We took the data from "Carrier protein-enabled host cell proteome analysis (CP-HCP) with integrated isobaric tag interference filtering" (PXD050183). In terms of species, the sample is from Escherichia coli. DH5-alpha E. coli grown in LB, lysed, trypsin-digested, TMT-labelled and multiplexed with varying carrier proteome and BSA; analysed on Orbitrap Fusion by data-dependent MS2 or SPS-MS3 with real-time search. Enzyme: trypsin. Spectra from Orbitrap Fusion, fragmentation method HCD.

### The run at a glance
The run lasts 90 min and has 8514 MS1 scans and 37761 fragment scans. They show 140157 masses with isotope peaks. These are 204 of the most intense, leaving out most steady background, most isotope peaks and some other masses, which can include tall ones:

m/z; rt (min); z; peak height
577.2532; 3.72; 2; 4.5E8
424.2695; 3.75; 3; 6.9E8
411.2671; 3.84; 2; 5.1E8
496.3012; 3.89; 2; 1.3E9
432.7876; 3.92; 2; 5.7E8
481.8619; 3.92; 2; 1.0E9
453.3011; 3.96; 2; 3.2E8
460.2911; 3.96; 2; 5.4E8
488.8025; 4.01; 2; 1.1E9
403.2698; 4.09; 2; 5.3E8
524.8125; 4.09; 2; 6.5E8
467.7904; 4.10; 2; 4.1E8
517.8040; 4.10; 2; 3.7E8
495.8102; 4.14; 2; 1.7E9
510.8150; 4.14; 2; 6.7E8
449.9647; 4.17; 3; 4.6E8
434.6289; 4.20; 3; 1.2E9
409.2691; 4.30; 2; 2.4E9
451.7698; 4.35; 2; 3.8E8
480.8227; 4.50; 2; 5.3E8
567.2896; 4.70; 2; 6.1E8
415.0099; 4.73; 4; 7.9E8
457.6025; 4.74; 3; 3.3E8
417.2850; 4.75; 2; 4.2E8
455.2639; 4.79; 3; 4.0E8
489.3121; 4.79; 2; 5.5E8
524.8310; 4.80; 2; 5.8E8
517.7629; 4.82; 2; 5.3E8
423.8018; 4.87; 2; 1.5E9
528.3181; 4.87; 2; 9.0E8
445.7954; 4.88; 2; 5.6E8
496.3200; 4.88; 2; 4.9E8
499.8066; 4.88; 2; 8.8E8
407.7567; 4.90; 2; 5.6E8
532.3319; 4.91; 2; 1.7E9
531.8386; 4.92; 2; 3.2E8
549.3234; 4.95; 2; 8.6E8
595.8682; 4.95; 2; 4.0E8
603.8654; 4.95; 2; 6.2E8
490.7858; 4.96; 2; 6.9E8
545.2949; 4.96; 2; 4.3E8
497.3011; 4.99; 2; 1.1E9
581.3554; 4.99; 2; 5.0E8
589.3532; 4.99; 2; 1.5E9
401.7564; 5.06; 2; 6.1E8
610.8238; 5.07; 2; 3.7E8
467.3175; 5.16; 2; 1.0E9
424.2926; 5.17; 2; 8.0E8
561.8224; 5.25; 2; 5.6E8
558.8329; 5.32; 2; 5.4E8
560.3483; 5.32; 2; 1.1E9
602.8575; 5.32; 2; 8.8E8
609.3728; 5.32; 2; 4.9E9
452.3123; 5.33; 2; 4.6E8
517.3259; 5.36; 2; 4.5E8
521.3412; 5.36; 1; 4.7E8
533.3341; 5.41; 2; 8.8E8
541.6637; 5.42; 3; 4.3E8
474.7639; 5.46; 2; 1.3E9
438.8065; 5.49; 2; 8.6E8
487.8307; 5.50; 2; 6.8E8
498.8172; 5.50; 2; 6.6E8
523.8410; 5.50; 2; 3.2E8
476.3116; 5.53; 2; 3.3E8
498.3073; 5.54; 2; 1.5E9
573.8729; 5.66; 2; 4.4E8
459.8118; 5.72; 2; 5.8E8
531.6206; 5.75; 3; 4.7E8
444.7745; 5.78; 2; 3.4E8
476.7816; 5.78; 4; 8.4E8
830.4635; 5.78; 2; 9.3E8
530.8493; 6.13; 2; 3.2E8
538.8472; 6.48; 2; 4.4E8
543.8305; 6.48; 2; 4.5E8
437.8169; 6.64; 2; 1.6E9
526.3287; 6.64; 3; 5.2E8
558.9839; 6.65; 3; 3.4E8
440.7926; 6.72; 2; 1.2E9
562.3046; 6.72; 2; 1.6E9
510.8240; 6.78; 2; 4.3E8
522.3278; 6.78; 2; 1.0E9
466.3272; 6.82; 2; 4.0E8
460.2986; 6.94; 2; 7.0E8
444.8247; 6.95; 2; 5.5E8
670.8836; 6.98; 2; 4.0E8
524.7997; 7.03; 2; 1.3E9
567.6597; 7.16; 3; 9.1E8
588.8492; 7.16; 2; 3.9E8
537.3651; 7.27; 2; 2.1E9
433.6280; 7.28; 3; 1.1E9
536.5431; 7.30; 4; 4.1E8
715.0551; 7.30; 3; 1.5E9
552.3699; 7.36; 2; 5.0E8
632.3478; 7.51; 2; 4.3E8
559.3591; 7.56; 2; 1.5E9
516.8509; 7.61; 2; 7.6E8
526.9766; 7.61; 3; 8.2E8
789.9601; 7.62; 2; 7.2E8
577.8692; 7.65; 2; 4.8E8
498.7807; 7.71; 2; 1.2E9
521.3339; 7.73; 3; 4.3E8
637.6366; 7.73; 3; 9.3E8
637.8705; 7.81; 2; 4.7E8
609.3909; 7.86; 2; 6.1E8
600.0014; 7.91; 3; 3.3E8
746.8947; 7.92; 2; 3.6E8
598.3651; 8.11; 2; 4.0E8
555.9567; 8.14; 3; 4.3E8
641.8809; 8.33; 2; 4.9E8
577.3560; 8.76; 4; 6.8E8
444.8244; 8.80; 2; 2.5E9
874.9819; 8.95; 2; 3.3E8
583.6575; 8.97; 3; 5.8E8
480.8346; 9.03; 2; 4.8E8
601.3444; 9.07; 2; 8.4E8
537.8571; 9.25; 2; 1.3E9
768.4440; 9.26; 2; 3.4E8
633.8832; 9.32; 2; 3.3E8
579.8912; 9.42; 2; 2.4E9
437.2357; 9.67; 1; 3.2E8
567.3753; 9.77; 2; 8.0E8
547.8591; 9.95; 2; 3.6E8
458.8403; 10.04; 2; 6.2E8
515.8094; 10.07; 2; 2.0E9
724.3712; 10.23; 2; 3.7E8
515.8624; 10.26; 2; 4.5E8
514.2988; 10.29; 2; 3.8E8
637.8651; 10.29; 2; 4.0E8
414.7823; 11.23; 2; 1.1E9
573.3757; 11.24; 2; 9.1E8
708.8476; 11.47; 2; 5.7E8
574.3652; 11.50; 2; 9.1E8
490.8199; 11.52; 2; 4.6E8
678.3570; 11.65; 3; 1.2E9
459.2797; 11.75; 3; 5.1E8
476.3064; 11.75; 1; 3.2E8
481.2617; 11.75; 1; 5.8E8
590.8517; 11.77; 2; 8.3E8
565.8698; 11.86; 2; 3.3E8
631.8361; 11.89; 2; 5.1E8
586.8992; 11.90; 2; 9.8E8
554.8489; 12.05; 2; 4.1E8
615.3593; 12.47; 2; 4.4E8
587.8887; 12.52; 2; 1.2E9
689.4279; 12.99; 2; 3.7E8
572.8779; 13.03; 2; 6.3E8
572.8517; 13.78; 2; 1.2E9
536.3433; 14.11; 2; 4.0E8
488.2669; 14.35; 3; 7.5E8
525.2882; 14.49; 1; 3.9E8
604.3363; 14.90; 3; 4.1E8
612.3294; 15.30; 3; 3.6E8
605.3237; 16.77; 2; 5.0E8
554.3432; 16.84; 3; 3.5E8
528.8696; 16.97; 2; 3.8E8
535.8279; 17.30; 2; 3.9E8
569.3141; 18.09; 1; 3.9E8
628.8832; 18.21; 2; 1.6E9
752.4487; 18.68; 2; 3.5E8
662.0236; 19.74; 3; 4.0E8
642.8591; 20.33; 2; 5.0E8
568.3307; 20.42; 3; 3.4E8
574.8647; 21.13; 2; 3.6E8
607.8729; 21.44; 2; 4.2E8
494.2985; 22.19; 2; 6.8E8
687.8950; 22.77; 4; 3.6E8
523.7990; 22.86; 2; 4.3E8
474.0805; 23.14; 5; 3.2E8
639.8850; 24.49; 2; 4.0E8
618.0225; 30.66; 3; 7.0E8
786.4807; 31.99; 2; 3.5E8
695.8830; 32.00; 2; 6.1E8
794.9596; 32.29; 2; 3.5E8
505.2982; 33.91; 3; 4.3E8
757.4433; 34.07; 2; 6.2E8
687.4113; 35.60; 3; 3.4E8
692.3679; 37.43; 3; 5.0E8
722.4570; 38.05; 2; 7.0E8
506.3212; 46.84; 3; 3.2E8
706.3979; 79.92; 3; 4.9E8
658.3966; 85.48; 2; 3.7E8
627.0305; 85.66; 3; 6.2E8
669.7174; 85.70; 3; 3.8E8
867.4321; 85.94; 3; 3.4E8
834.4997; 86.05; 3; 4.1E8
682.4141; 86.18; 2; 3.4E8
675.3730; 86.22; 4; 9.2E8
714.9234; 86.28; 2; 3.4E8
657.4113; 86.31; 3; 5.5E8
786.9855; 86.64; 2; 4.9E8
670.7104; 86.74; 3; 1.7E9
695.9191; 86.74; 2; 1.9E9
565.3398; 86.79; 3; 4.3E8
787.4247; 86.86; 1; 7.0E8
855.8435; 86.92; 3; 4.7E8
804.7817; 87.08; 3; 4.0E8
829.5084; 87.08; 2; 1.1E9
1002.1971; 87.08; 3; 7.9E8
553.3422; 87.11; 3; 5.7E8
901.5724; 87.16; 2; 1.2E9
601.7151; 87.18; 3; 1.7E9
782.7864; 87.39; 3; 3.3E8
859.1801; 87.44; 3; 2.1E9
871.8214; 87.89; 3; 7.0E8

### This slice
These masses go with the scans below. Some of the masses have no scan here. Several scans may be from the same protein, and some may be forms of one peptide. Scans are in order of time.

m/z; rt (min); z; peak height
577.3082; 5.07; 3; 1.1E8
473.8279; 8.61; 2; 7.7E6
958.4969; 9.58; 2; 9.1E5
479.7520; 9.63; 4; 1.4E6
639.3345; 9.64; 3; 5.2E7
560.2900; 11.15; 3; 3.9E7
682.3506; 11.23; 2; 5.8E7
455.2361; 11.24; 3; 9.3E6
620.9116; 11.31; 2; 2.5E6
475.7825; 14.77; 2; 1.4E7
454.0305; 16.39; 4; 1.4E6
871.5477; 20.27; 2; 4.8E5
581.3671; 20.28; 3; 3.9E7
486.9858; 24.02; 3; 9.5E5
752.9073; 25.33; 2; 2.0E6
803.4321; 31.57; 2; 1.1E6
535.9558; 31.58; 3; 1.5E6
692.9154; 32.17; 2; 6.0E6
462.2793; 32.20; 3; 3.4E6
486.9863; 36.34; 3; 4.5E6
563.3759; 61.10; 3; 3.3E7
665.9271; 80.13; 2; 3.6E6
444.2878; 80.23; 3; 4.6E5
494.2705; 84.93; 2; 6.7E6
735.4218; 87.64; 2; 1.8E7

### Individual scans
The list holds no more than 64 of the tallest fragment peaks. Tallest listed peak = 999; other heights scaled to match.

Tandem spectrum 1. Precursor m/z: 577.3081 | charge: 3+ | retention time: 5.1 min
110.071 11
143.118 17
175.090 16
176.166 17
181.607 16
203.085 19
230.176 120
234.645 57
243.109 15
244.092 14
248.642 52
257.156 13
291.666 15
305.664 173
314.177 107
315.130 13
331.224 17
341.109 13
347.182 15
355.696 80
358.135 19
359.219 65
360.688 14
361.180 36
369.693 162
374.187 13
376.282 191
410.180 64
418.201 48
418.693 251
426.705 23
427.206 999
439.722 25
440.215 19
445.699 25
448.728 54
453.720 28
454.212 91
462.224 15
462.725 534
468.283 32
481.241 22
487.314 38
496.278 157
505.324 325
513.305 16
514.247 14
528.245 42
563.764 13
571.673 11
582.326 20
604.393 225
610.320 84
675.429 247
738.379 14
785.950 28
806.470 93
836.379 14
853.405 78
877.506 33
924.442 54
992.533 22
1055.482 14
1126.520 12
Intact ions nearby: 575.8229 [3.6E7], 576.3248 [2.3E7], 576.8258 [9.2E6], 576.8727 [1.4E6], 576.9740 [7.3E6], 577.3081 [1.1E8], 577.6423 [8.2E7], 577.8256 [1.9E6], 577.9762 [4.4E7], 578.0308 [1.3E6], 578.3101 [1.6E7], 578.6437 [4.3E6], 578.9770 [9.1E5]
Ion assignments: Imm-H (110.071) | int(AM-CO) (175.090) | int(AM) (203.085) | int(NQ) (243.109) | int(QD) (244.092) | b2++ (248.642) | b3++ (305.664) | int(QDA) (315.130) | a1 (331.224) | int(NQD) (358.135) | b1 (359.219) | b4-H2O++ (360.688) | b4-NH3++ (361.180) | b4++ (369.693) | y1 (376.282) | b5-H2O++ (418.201) | b5-NH3++ (418.693) | b5++ (427.206) | b6-H2O++ (453.720) | b6-NH3++ (454.212) | b6++ (462.725) | a2 (468.283) | y2-H2O (487.314) | b2 (496.278) | y2 (505.324) | b7++ (528.245) | b8++ (563.764) | a3 (582.326) | y3 (604.393) | b3 (610.320) | y4 (675.429) | b4 (738.379) | y5 (806.470) | b5-NH3 (836.379) | b5 (853.405) | y6 (877.506) | b6 (924.442) | y7 (992.533) | b7 (1055.482) | b8 (1126.520)
Likeliest peptide: (+229.16)-EHNQDAMAVEK(+229.16)
Estimated confidence: secure, 99%
Also possible: n/a

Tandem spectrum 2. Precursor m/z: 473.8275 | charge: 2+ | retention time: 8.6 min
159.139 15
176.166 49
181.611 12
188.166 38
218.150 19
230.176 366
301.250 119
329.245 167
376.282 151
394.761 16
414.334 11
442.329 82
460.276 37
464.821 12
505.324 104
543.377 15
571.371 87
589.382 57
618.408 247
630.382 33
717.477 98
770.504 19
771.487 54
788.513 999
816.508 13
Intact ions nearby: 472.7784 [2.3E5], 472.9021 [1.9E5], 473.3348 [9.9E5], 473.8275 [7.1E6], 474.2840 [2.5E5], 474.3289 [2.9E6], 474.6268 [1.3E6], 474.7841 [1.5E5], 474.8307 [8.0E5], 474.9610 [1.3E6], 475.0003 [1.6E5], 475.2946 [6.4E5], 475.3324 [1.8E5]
Ion assignments: none made
Likeliest peptide: unassigned

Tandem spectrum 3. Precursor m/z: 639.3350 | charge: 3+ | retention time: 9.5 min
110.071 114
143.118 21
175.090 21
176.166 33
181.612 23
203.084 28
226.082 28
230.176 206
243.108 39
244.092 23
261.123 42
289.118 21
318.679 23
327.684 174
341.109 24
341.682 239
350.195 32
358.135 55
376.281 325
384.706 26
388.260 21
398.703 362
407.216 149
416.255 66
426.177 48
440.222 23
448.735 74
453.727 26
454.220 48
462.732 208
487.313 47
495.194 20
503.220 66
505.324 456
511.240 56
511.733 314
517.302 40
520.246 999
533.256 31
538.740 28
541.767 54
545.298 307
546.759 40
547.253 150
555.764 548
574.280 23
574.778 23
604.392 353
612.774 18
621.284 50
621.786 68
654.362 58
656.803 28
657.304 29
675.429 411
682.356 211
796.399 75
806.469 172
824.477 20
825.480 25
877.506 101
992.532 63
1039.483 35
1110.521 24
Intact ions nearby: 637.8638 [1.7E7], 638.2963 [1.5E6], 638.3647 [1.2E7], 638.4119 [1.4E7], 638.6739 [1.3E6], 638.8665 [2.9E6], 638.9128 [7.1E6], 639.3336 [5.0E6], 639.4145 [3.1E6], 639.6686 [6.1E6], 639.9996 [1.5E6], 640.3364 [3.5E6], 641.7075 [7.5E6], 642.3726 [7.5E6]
Against scan 1, the neutral mass is about 186.08 Da heavier. Recurring here: that scan's y1, y2, y3, y4, y5, y6 and y7. Shifted by that mass, divided by the ion's charge: scan 1's b1 to 545.298 (b2 here), b2 to 682.356 (b3 here), b2++ to 341.682 (b3++ here), b3 to 796.399 (b4 here), b3++ to 398.703 (b4++ here).
Ion assignments: Imm-H (110.071) | int(AM-CO) (175.090) | int(AM) (203.084) | int(NQ) (243.108) | int(QD) (244.092) | b3++ (341.682) | int(NQD) (358.135) | y1 (376.281) | a1 (388.260) | b4++ (398.703) | b1 (416.255) | b5-H2O++ (453.727) | b5-NH3++ (454.220) | b5++ (462.732) | y2-H2O (487.313) | int(HNQD) (495.194) | y2 (505.324) | b6-H2O++ (511.240) | b6-NH3++ (511.733) | a2 (517.302) | b6++ (520.246) | b2 (545.298) | b7-H2O++ (546.759) | b7-NH3++ (547.253) | b7++ (555.764) | y3 (604.392) | b8-NH3++ (612.774) | b8++ (621.284) | b8++ M+1 (621.786) | a3 (654.362) | b9++ (656.803) | b9++ M+1 (657.304) | y4 (675.429) | b3 (682.356) | b4 (796.399) | y5 (806.469) | y6 (877.506) | y7 (992.532) | b6 (1039.483) | b7 (1110.521)
Likeliest peptide: (+229.16)-WEHNQDAMAVEK(+229.16)
Estimated confidence: secure, 99%
Also possible: n/a

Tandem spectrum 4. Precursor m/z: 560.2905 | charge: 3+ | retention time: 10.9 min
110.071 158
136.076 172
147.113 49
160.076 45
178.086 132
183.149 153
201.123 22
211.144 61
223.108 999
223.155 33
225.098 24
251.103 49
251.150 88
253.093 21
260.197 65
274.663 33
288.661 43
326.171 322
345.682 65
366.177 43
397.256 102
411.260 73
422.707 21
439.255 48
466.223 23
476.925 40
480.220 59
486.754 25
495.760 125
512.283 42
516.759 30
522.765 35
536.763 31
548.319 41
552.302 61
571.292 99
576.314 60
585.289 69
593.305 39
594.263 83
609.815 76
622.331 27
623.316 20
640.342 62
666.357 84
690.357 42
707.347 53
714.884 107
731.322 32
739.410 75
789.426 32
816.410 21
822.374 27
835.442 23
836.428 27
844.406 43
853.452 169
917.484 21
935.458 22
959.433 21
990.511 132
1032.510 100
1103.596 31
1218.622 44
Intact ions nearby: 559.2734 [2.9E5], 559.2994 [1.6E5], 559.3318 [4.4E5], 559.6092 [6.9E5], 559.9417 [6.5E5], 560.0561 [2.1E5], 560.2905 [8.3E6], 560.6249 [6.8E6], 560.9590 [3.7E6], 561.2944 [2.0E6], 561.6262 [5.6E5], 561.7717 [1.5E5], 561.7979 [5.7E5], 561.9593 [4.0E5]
Ion assignments: none made
Likeliest peptide: unidentified

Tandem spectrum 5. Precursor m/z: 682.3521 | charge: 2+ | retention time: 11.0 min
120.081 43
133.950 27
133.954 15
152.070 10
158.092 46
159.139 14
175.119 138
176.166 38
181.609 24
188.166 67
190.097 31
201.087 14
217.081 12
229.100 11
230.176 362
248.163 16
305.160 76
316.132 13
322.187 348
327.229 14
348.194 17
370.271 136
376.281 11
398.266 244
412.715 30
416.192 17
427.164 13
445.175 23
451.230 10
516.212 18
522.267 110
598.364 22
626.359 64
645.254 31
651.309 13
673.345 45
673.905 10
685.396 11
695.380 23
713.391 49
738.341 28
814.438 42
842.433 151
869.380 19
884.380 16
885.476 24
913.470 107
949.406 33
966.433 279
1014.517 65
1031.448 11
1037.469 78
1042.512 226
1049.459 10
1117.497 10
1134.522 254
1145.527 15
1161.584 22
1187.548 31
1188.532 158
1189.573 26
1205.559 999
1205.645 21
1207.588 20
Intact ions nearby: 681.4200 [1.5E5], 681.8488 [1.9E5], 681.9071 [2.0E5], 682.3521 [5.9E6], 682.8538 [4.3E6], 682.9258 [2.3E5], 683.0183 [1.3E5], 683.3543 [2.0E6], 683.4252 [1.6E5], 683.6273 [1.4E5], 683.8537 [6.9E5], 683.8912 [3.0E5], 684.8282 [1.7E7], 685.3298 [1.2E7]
Ion assignments: Imm-F (120.081) | y1-NH3 (158.092) | y1 (175.119) | int(EA) (201.087) | int(SE) (217.081) | int(PM) (229.100) | y2-NH3 (305.160) | int(PMS) (316.132) | y2 (322.187) | int(PMSE) (445.175) | y3 (451.230) | int(PMSEA) (516.212) | y4 (522.267) | b4 (626.359) | int(PMSEAE) (645.254) | y5 (651.309) | p-H2O++ (673.345) | b5-H2O (695.380) | b5 (713.391) | y6 (738.341) | b6 (842.433) | y7 (869.380) | b7 (913.470) | y8-NH3 (949.406) | y8 (966.433) | a8 (1014.517) | y9 (1037.469) | b8 (1042.512) | a9 (1161.584) | b9 (1189.573)
Likeliest peptide: (+229.16)-PAPMSEAEFR
Estimated confidence: secure, 99%
Also possible: n/a

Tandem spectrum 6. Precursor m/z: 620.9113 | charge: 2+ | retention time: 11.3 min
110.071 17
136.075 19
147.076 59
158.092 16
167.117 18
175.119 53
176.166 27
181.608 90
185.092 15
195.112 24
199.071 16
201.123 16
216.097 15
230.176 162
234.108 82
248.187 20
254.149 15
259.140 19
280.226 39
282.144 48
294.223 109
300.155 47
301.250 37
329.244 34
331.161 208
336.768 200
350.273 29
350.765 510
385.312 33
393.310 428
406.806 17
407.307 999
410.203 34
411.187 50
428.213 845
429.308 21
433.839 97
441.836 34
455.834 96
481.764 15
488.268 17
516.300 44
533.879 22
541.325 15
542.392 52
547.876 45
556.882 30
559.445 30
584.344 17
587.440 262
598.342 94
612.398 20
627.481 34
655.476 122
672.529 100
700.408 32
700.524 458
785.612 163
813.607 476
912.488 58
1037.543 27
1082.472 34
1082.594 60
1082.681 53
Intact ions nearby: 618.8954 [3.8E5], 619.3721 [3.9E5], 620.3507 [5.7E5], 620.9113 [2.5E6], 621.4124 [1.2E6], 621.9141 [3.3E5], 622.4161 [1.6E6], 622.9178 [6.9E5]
Ion assignments: y1 (147.076) | y2-H2O (216.097) | y2 (234.108) | y3 (331.161) | y4-H2O (410.203) | y4-NH3 (411.187) | y4 (428.213) | b4++ (455.834) | b6++ (547.876) | a1 (559.445) | b1 (587.440) | p-NH3++ (612.398) | a2 (672.529) | b2 (700.524) | a3 (785.612) | b3 (813.607)
Likeliest peptide: (+229.16)-K(+229.16)LIPPSQ
Estimated confidence: secure, 99%
Also possible: n/a

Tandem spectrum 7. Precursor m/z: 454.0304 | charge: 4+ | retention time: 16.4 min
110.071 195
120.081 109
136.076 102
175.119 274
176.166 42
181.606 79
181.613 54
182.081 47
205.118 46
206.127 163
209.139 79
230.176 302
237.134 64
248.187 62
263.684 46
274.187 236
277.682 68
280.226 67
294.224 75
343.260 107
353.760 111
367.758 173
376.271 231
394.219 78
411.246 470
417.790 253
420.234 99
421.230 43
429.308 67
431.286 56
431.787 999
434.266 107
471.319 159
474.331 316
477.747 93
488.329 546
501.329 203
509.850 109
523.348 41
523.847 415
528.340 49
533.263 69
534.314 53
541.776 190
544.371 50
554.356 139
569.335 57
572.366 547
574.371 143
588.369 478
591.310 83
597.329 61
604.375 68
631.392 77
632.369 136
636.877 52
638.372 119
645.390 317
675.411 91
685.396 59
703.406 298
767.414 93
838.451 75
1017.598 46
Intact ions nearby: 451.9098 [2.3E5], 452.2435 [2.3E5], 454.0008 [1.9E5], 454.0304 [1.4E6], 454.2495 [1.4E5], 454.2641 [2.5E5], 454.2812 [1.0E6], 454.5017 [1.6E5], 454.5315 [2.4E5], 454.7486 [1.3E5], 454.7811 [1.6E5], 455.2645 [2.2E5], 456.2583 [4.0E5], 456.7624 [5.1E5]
Ion assignments: Imm-H (110.071) | Imm-F (120.081) | y1 (175.119) | y3++ (206.127) | int(HV-CO) (209.139) | int(HV) (237.134) | y2 (274.187) | y3-NH3 (394.219) | y3 (411.246) | b4++ (488.329) | b5++ (523.847) | b6++ (588.369) | b7-NH3++ (636.877) | y5 (638.372) | b7++ (645.390) | y6 (767.414) | y7 (838.451)
Likeliest peptide: (+229.16)-K(+229.16)FQLAENIHVR
Estimated confidence: secure, 99%
Also possible: n/a

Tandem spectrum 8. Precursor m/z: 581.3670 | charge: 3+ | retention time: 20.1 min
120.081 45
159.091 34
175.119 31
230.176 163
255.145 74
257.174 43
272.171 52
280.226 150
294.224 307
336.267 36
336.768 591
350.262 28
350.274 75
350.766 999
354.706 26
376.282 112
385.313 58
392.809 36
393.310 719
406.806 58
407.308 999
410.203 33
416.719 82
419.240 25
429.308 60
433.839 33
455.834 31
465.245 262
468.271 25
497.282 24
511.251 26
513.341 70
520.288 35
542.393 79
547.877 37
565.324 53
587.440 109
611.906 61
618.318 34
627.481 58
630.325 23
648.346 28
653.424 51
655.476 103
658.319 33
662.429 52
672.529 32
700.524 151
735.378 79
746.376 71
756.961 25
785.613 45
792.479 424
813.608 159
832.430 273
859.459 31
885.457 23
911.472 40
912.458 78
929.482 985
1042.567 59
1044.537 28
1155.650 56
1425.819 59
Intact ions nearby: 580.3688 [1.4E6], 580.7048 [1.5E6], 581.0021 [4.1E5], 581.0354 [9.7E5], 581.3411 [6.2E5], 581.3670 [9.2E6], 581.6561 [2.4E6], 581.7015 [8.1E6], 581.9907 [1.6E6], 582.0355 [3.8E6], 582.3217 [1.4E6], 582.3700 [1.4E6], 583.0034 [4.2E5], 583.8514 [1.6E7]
Against scan 6, the neutral mass is about 501.27 Da heavier. Moved by the same mass: that scan's y1 to 648.346 (y5 here), y2 to 735.378 (y6 here), y3 to 832.430 (y7 here), y4 to 929.482 (y8 here).
Ion assignments: Imm-F (120.081) | y1 (175.119) | y2-NH3 (255.145) | y2 (272.171) | int(PPSQ) (410.203) | y7++ (416.719) | y3 (419.240) | y8++ (465.245) | int(PPSQT) (511.251) | y4 (520.288) | b7++ (611.906) | y5 (648.346) | b8-H2O++ (653.424) | int(PPSQTF) (658.319) | b8++ (662.429) | y6 (735.378) | y7 (832.430) | y8-H2O (911.472) | y8-NH3 (912.458) | y8 (929.482) | y9 (1042.567) | y10 (1155.650)
Likeliest peptide: (+229.16)-K(+229.16)LIPPSQTFPR
Estimated confidence: secure, 99%
Also possible: n/a

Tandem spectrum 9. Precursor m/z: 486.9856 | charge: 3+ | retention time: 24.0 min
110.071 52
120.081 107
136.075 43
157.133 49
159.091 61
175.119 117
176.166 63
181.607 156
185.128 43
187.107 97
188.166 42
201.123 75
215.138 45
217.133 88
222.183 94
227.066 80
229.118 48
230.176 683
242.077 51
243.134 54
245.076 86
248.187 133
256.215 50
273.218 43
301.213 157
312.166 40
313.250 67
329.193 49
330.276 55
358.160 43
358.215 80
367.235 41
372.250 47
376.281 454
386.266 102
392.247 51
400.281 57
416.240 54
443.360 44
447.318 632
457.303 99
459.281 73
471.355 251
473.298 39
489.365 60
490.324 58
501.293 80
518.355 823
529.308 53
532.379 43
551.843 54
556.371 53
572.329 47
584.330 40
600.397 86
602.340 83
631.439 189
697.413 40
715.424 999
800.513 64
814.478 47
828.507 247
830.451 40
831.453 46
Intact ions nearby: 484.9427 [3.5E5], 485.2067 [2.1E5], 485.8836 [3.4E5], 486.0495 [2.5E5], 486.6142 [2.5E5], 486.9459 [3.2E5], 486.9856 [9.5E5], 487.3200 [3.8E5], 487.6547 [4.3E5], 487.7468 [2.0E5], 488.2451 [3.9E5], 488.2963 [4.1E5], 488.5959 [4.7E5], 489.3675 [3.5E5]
Ion assignments: int(LA-CO) (157.133) | int(LA) (185.128) | a1 (330.276) | b4++ (358.215) | y1 (376.281) | a2 (443.360) | y2 (447.318) | b2 (471.355) | y3 (518.355) | b3 (600.397) | y4 (631.439) | b4-H2O (697.413) | b4 (715.424) | a5 (800.513) | b5 (828.507)
Likeliest peptide: K(+229.16)LEDLLAAK(+229.16)
Estimated confidence: probable, 95%
Also possible: n/a

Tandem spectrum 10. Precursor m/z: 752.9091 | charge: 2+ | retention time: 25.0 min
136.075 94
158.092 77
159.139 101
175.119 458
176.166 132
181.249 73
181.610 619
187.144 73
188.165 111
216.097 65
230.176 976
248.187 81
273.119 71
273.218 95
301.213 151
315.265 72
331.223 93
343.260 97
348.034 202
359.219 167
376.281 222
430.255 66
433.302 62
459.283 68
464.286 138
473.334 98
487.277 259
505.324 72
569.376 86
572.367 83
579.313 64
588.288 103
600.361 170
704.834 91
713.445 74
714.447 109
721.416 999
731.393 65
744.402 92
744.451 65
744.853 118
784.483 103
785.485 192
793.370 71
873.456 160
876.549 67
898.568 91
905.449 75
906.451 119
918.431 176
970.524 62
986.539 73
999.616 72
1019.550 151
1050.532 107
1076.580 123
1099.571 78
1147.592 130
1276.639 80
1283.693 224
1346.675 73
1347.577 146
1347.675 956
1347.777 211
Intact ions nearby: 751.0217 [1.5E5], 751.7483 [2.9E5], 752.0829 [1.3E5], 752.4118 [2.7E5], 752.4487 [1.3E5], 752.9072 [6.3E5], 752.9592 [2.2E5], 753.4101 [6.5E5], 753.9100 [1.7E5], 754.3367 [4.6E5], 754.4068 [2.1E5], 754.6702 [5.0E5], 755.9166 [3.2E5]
Ion assignments: y1-NH3 (158.092) | y1 (175.119) | y2-NH3 (273.119) | a1 (331.223) | b1 (359.219) | a2 (459.283) | b2 (487.277) | a3 (572.367) | b3 (600.361) | b4 (713.445) | p-NH3++ (744.402) | b5 (784.483) | y8 (905.449)
Likeliest peptide: (+229.16)-EQILALTGC(+57.02)DR
Estimated confidence: secure, 99%
Also possible: n/a

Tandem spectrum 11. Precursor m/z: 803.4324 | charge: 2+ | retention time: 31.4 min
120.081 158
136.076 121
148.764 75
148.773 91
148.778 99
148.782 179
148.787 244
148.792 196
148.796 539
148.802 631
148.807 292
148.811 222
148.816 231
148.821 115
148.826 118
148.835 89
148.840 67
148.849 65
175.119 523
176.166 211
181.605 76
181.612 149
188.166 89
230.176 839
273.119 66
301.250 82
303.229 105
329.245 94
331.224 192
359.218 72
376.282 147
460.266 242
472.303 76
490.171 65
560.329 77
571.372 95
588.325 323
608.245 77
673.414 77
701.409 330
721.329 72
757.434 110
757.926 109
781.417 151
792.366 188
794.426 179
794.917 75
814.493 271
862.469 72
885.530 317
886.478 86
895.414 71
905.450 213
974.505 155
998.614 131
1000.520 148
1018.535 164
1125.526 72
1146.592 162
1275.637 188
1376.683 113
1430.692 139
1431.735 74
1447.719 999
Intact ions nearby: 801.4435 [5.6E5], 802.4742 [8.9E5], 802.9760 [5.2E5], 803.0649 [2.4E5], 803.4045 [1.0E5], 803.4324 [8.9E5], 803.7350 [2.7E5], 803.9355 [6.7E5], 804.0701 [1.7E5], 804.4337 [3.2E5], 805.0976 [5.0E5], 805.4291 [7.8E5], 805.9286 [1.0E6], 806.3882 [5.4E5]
Compared with scan 10, this peptide measures about 101.05 Da heavier. The peaks in common include that scan's y1 and y8. Moved by the same mass: that scan's b1 to 460.266 (b2 here), b2 to 588.325 (b3 here), b3 to 701.409 (b4 here), b4 to 814.493 (b5 here), b5 to 885.530 (b6 here).
Ion assignments: y1 (175.119) | y2-NH3 (273.119) | b1 (331.224) | b2 (460.266) | y4-NH3 (490.171) | a3 (560.329) | b3 (588.325) | y5 (608.245) | b4 (701.409) | y6 (721.329) | y7 (792.366) | p-H2O++ (794.426) | p-NH3++ (794.917) | b5 (814.493) | b6 (885.530) | y8 (905.450) | b7 (998.614) | y9-H2O (1000.520) | y9 (1018.535) | y10 (1146.592) | y11 (1275.637) | b11 (1431.735)
Likeliest peptide: (+229.16)-TEQILALTGC(+57.02)DR
Estimated confidence: secure, 99%
Also possible: n/a

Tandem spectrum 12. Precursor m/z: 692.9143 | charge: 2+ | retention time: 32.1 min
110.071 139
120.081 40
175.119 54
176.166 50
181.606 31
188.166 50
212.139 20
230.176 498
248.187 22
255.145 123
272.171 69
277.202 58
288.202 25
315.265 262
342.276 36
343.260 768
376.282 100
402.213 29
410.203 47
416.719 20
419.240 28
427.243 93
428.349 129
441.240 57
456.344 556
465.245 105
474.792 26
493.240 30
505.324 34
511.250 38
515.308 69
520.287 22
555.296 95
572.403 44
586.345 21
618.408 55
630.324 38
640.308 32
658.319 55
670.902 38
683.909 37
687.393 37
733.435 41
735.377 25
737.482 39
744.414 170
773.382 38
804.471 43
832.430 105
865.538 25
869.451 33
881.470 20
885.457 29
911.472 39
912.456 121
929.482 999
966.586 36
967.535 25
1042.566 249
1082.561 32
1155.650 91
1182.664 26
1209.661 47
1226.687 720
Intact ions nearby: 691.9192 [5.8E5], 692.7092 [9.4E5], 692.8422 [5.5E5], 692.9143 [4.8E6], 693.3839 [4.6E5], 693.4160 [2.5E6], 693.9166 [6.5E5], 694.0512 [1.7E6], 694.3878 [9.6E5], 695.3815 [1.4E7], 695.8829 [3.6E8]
Relative to scan 8, this peptide measures about 357.27 Da lighter. The peaks in common include scan 8's y3, y4, y6, y7, y7++, y8, y8++ and y9.
Ion assignments: Imm-F (120.081) | y1 (175.119) | y2-NH3 (255.145) | y2 (272.171) | y3-NH3 (402.213) | int(PPSQ) (410.203) | y7++ (416.719) | y3 (419.240) | y8++ (465.245) | int(PPSQT) (511.250) | y4 (520.287) | int(PPSQTF) (658.319) | p-H2O++ (683.909) | y6 (735.377) | b5 (737.482) | y7 (832.430) | b6 (865.538) | y8-H2O (911.472) | y8-NH3 (912.456) | y8 (929.482) | b7 (966.586) | y9 (1042.566)
Likeliest peptide: (+229.16)-LIPPSQTFPR
Estimated confidence: secure, 99%
Also possible: n/a

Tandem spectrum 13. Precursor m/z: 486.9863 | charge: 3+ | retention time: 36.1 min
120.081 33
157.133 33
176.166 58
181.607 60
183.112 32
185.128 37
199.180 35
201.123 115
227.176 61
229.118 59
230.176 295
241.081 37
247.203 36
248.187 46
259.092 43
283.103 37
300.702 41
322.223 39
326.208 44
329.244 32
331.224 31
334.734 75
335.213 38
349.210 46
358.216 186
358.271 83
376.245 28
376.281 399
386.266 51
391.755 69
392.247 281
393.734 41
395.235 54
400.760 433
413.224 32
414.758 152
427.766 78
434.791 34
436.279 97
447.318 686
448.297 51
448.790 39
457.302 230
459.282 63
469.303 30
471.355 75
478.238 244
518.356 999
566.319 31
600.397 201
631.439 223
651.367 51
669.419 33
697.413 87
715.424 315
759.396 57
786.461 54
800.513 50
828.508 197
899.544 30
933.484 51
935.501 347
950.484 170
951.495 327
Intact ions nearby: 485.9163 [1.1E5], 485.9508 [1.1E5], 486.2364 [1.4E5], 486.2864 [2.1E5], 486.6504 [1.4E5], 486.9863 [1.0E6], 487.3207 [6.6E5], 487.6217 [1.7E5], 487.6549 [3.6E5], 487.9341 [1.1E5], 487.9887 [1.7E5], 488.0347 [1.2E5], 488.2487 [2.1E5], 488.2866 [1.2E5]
Same precursor as scan 9, but 12 min later. The peaks in common include scan 9's b3, b4, b4++, b5, y1, y2, y3 and y4.
Ion assignments: int(LA-CO) (157.133) | int(LA) (185.128) | b2-H2O++ (227.176) | b3++ (300.702) | b4-H2O++ (349.210) | b4++ (358.216) | y1-H2O (358.271) | y1 (376.281) | b5++ (414.758) | y2 (447.318) | b2 (471.355) | y3 (518.356) | b3 (600.397) | y4 (631.439) | b4-H2O (697.413) | b4 (715.424) | a5 (800.513) | b5 (828.508)
Likeliest peptide: K(+229.16)LEDLLAAK(+229.16)
Estimated confidence: favoured, 70%
Also possible: (+229.16)-KLEDLLAAK(+229.16) (outside chance, 25%)
Localization is not certain.

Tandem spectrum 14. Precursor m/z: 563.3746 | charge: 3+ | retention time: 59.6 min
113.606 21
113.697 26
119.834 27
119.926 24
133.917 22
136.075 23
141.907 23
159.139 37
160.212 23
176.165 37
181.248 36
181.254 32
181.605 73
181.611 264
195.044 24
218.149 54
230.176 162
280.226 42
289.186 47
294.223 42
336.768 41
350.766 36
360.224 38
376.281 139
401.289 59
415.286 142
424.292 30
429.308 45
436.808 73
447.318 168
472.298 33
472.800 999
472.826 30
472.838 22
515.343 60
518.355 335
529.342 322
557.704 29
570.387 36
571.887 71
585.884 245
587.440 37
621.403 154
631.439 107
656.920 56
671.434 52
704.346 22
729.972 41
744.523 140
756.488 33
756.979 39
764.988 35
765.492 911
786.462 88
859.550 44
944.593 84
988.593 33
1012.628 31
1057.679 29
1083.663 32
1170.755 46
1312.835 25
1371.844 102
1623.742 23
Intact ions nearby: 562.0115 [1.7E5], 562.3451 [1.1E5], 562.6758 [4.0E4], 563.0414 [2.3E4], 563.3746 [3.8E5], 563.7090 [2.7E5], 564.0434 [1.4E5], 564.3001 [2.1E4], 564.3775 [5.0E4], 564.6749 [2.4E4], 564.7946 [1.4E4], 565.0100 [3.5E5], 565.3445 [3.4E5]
Compared with scan 9, this peptide measures about 229.17 Da heavier. The peaks in common include that scan's y1, y2, y3 and y4. Shifted by that mass, divided by the ion's charge: that scan's b4 to 944.593, b4++ to 472.800, b5 to 1057.679.
Ion assignments: b1++ (294.223) | b2++ (350.766) | y1 (376.281) | b3++ (415.286) | y2-H2O (429.308) | y2 (447.318) | b4++ (472.800) | y3 (518.355) | b5++ (529.342) | p-NH3+++ (557.704) | b6++ (585.884) | b1 (587.440) | b7++ (621.403) | y4 (631.439) | b8++ (656.920) | y5 (744.523) | y6 (859.550) | b4 (944.593) | y7 (988.593) | b5 (1057.679) | y8-H2O (1083.663) | b6 (1170.755) | b8 (1312.835)
Likeliest peptide: (+229.16)-K(+229.16)LEDLLAAK(+229.16)
Estimated confidence: secure, 99%
Also possible: n/a

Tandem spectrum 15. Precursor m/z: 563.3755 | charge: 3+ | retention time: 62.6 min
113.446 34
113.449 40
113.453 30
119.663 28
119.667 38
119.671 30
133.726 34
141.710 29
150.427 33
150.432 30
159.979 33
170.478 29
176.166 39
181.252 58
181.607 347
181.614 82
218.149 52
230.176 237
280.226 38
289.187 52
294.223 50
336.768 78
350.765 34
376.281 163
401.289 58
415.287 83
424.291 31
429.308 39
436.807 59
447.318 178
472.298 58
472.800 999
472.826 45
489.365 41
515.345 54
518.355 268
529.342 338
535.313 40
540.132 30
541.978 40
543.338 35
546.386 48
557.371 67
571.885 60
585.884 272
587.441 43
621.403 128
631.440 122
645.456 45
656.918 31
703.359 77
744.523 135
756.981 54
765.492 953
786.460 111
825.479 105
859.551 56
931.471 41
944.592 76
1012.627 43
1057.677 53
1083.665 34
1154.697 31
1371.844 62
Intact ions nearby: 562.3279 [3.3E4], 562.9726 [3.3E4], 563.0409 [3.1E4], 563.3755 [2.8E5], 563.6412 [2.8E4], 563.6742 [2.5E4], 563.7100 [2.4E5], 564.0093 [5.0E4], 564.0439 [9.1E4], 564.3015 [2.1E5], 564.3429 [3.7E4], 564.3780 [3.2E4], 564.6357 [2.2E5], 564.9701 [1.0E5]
The same precursor as scan 14, but 3 min later. Shared peaks include that scan's b7++, b8++, y1, y2, y3, y4, y5 and y6.
Ion assignments: b1++ (294.223) | b2++ (350.765) | y1 (376.281) | b3++ (415.287) | y2-H2O (429.308) | y2 (447.318) | b4++ (472.800) | y3 (518.355) | b5++ (529.342) | p-H2O+++ (557.371) | b6++ (585.884) | b1 (587.441) | b7++ (621.403) | y4 (631.440) | b8++ (656.918) | y5 (744.523) | y6 (859.551) | b4 (944.592) | b5 (1057.677) | y8-H2O (1083.665)
Likeliest peptide: (+229.16)-K(+229.16)LEDLLAAK(+229.16)
Estimated confidence: secure, 99%
Also possible: n/a

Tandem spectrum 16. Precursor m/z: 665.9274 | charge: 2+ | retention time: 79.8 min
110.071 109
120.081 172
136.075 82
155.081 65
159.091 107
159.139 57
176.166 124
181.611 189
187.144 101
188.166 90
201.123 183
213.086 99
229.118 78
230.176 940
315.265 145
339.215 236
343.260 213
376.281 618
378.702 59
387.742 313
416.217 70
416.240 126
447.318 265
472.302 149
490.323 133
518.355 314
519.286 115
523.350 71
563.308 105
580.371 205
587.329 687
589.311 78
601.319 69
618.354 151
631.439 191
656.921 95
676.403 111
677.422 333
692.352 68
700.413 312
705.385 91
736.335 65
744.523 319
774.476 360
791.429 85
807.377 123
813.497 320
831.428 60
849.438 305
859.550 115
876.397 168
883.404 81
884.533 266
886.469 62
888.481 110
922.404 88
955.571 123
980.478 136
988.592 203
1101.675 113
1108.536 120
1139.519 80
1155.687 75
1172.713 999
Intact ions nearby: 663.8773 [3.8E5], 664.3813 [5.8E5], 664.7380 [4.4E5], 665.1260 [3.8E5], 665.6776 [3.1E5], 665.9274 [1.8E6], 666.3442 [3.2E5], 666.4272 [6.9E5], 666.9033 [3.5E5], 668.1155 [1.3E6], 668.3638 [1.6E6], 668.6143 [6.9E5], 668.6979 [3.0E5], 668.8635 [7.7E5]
Relative to scan 9, this peptide measures about 128.09 Da lighter. The peaks in common include scan 9's y1, y2, y3 and y4. Shifted by that mass: that scan's b2 to 343.260 (b1 here), b3 to 472.302 (b2 here), b4 to 587.329 (b3 here), b5 to 700.413 (b4 here).
Ion assignments: a1 (315.265) | b1 (343.260) | y1 (376.281) | y2 (447.318) | b2 (472.302) | y3 (518.355) | b3 (587.329) | y4 (631.439) | p-H2O++ (656.921) | b4 (700.413) | y5 (744.523) | b5 (813.497) | y6 (859.550) | b6 (884.533) | b7 (955.571) | y7 (988.592)
Likeliest peptide: (+229.16)-LEDLLAAK(+229.16)
Estimated confidence: secure, 99%
Also possible: n/a

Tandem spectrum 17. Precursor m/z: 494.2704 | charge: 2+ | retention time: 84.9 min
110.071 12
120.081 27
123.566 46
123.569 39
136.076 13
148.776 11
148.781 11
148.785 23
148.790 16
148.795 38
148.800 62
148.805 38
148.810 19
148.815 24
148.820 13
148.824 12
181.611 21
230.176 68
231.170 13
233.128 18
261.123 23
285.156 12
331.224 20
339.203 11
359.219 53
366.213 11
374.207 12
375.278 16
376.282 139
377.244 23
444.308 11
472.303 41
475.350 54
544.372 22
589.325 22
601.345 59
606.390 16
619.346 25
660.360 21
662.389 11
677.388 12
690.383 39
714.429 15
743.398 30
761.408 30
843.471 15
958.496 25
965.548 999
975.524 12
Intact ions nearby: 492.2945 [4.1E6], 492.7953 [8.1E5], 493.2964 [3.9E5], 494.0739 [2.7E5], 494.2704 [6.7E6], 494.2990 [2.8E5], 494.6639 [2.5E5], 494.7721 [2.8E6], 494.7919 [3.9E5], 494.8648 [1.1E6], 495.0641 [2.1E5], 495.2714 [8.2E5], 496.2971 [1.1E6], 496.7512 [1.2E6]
Ion assignments: none made
Likeliest peptide: none found

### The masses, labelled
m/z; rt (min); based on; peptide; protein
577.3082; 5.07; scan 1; (+229.16)-EHNQDAMAVEK(+229.16); talA
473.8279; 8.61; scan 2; not assigned; -
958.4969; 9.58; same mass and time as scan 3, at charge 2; (+229.16)-WEHNQDAMAVEK(+229.16); talA
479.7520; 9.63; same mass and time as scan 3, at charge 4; (+229.16)-WEHNQDAMAVEK(+229.16); talA
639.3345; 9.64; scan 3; (+229.16)-WEHNQDAMAVEK(+229.16); talA
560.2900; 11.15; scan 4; not assigned; -
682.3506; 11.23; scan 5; (+229.16)-PAPMSEAEFR; talA
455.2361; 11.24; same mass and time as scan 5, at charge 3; (+229.16)-PAPMSEAEFR; talA
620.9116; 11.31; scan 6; (+229.16)-K(+229.16)LIPPSQ; talA
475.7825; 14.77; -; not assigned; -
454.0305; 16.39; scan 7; (+229.16)-K(+229.16)FQLAENIHVR; ibpA
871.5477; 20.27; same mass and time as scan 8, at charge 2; (+229.16)-K(+229.16)LIPPSQTFPR; talA
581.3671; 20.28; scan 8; (+229.16)-K(+229.16)LIPPSQTFPR; talA
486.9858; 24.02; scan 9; K(+229.16)LEDLLAAK(+229.16); talA
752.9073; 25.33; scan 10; (+229.16)-EQILALTGC(+57.02)DR; talA
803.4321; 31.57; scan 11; (+229.16)-TEQILALTGC(+57.02)DR; talA
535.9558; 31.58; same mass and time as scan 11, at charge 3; (+229.16)-TEQILALTGC(+57.02)DR; talA
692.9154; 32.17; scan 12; (+229.16)-LIPPSQTFPR; talA
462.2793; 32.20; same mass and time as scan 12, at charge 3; (+229.16)-LIPPSQTFPR; talA
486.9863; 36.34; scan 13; K(+229.16)LEDLLAAK(+229.16) (site uncertain); talA
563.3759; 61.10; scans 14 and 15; (+229.16)-K(+229.16)LEDLLAAK(+229.16); talA
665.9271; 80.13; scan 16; (+229.16)-LEDLLAAK(+229.16); talA
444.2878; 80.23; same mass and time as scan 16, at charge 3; (+229.16)-LEDLLAAK(+229.16); talA
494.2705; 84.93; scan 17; not assigned; -
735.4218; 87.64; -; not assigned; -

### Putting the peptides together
- Scans 1, 3, 5, 6, 8, 9, 10, 11, 12, 13, 14, 15 and 16: 10 peptides of Transaldolase A (talA, P0A869). These scans cover residues 229-240, 261-293 and 307-315 of its 316 residues.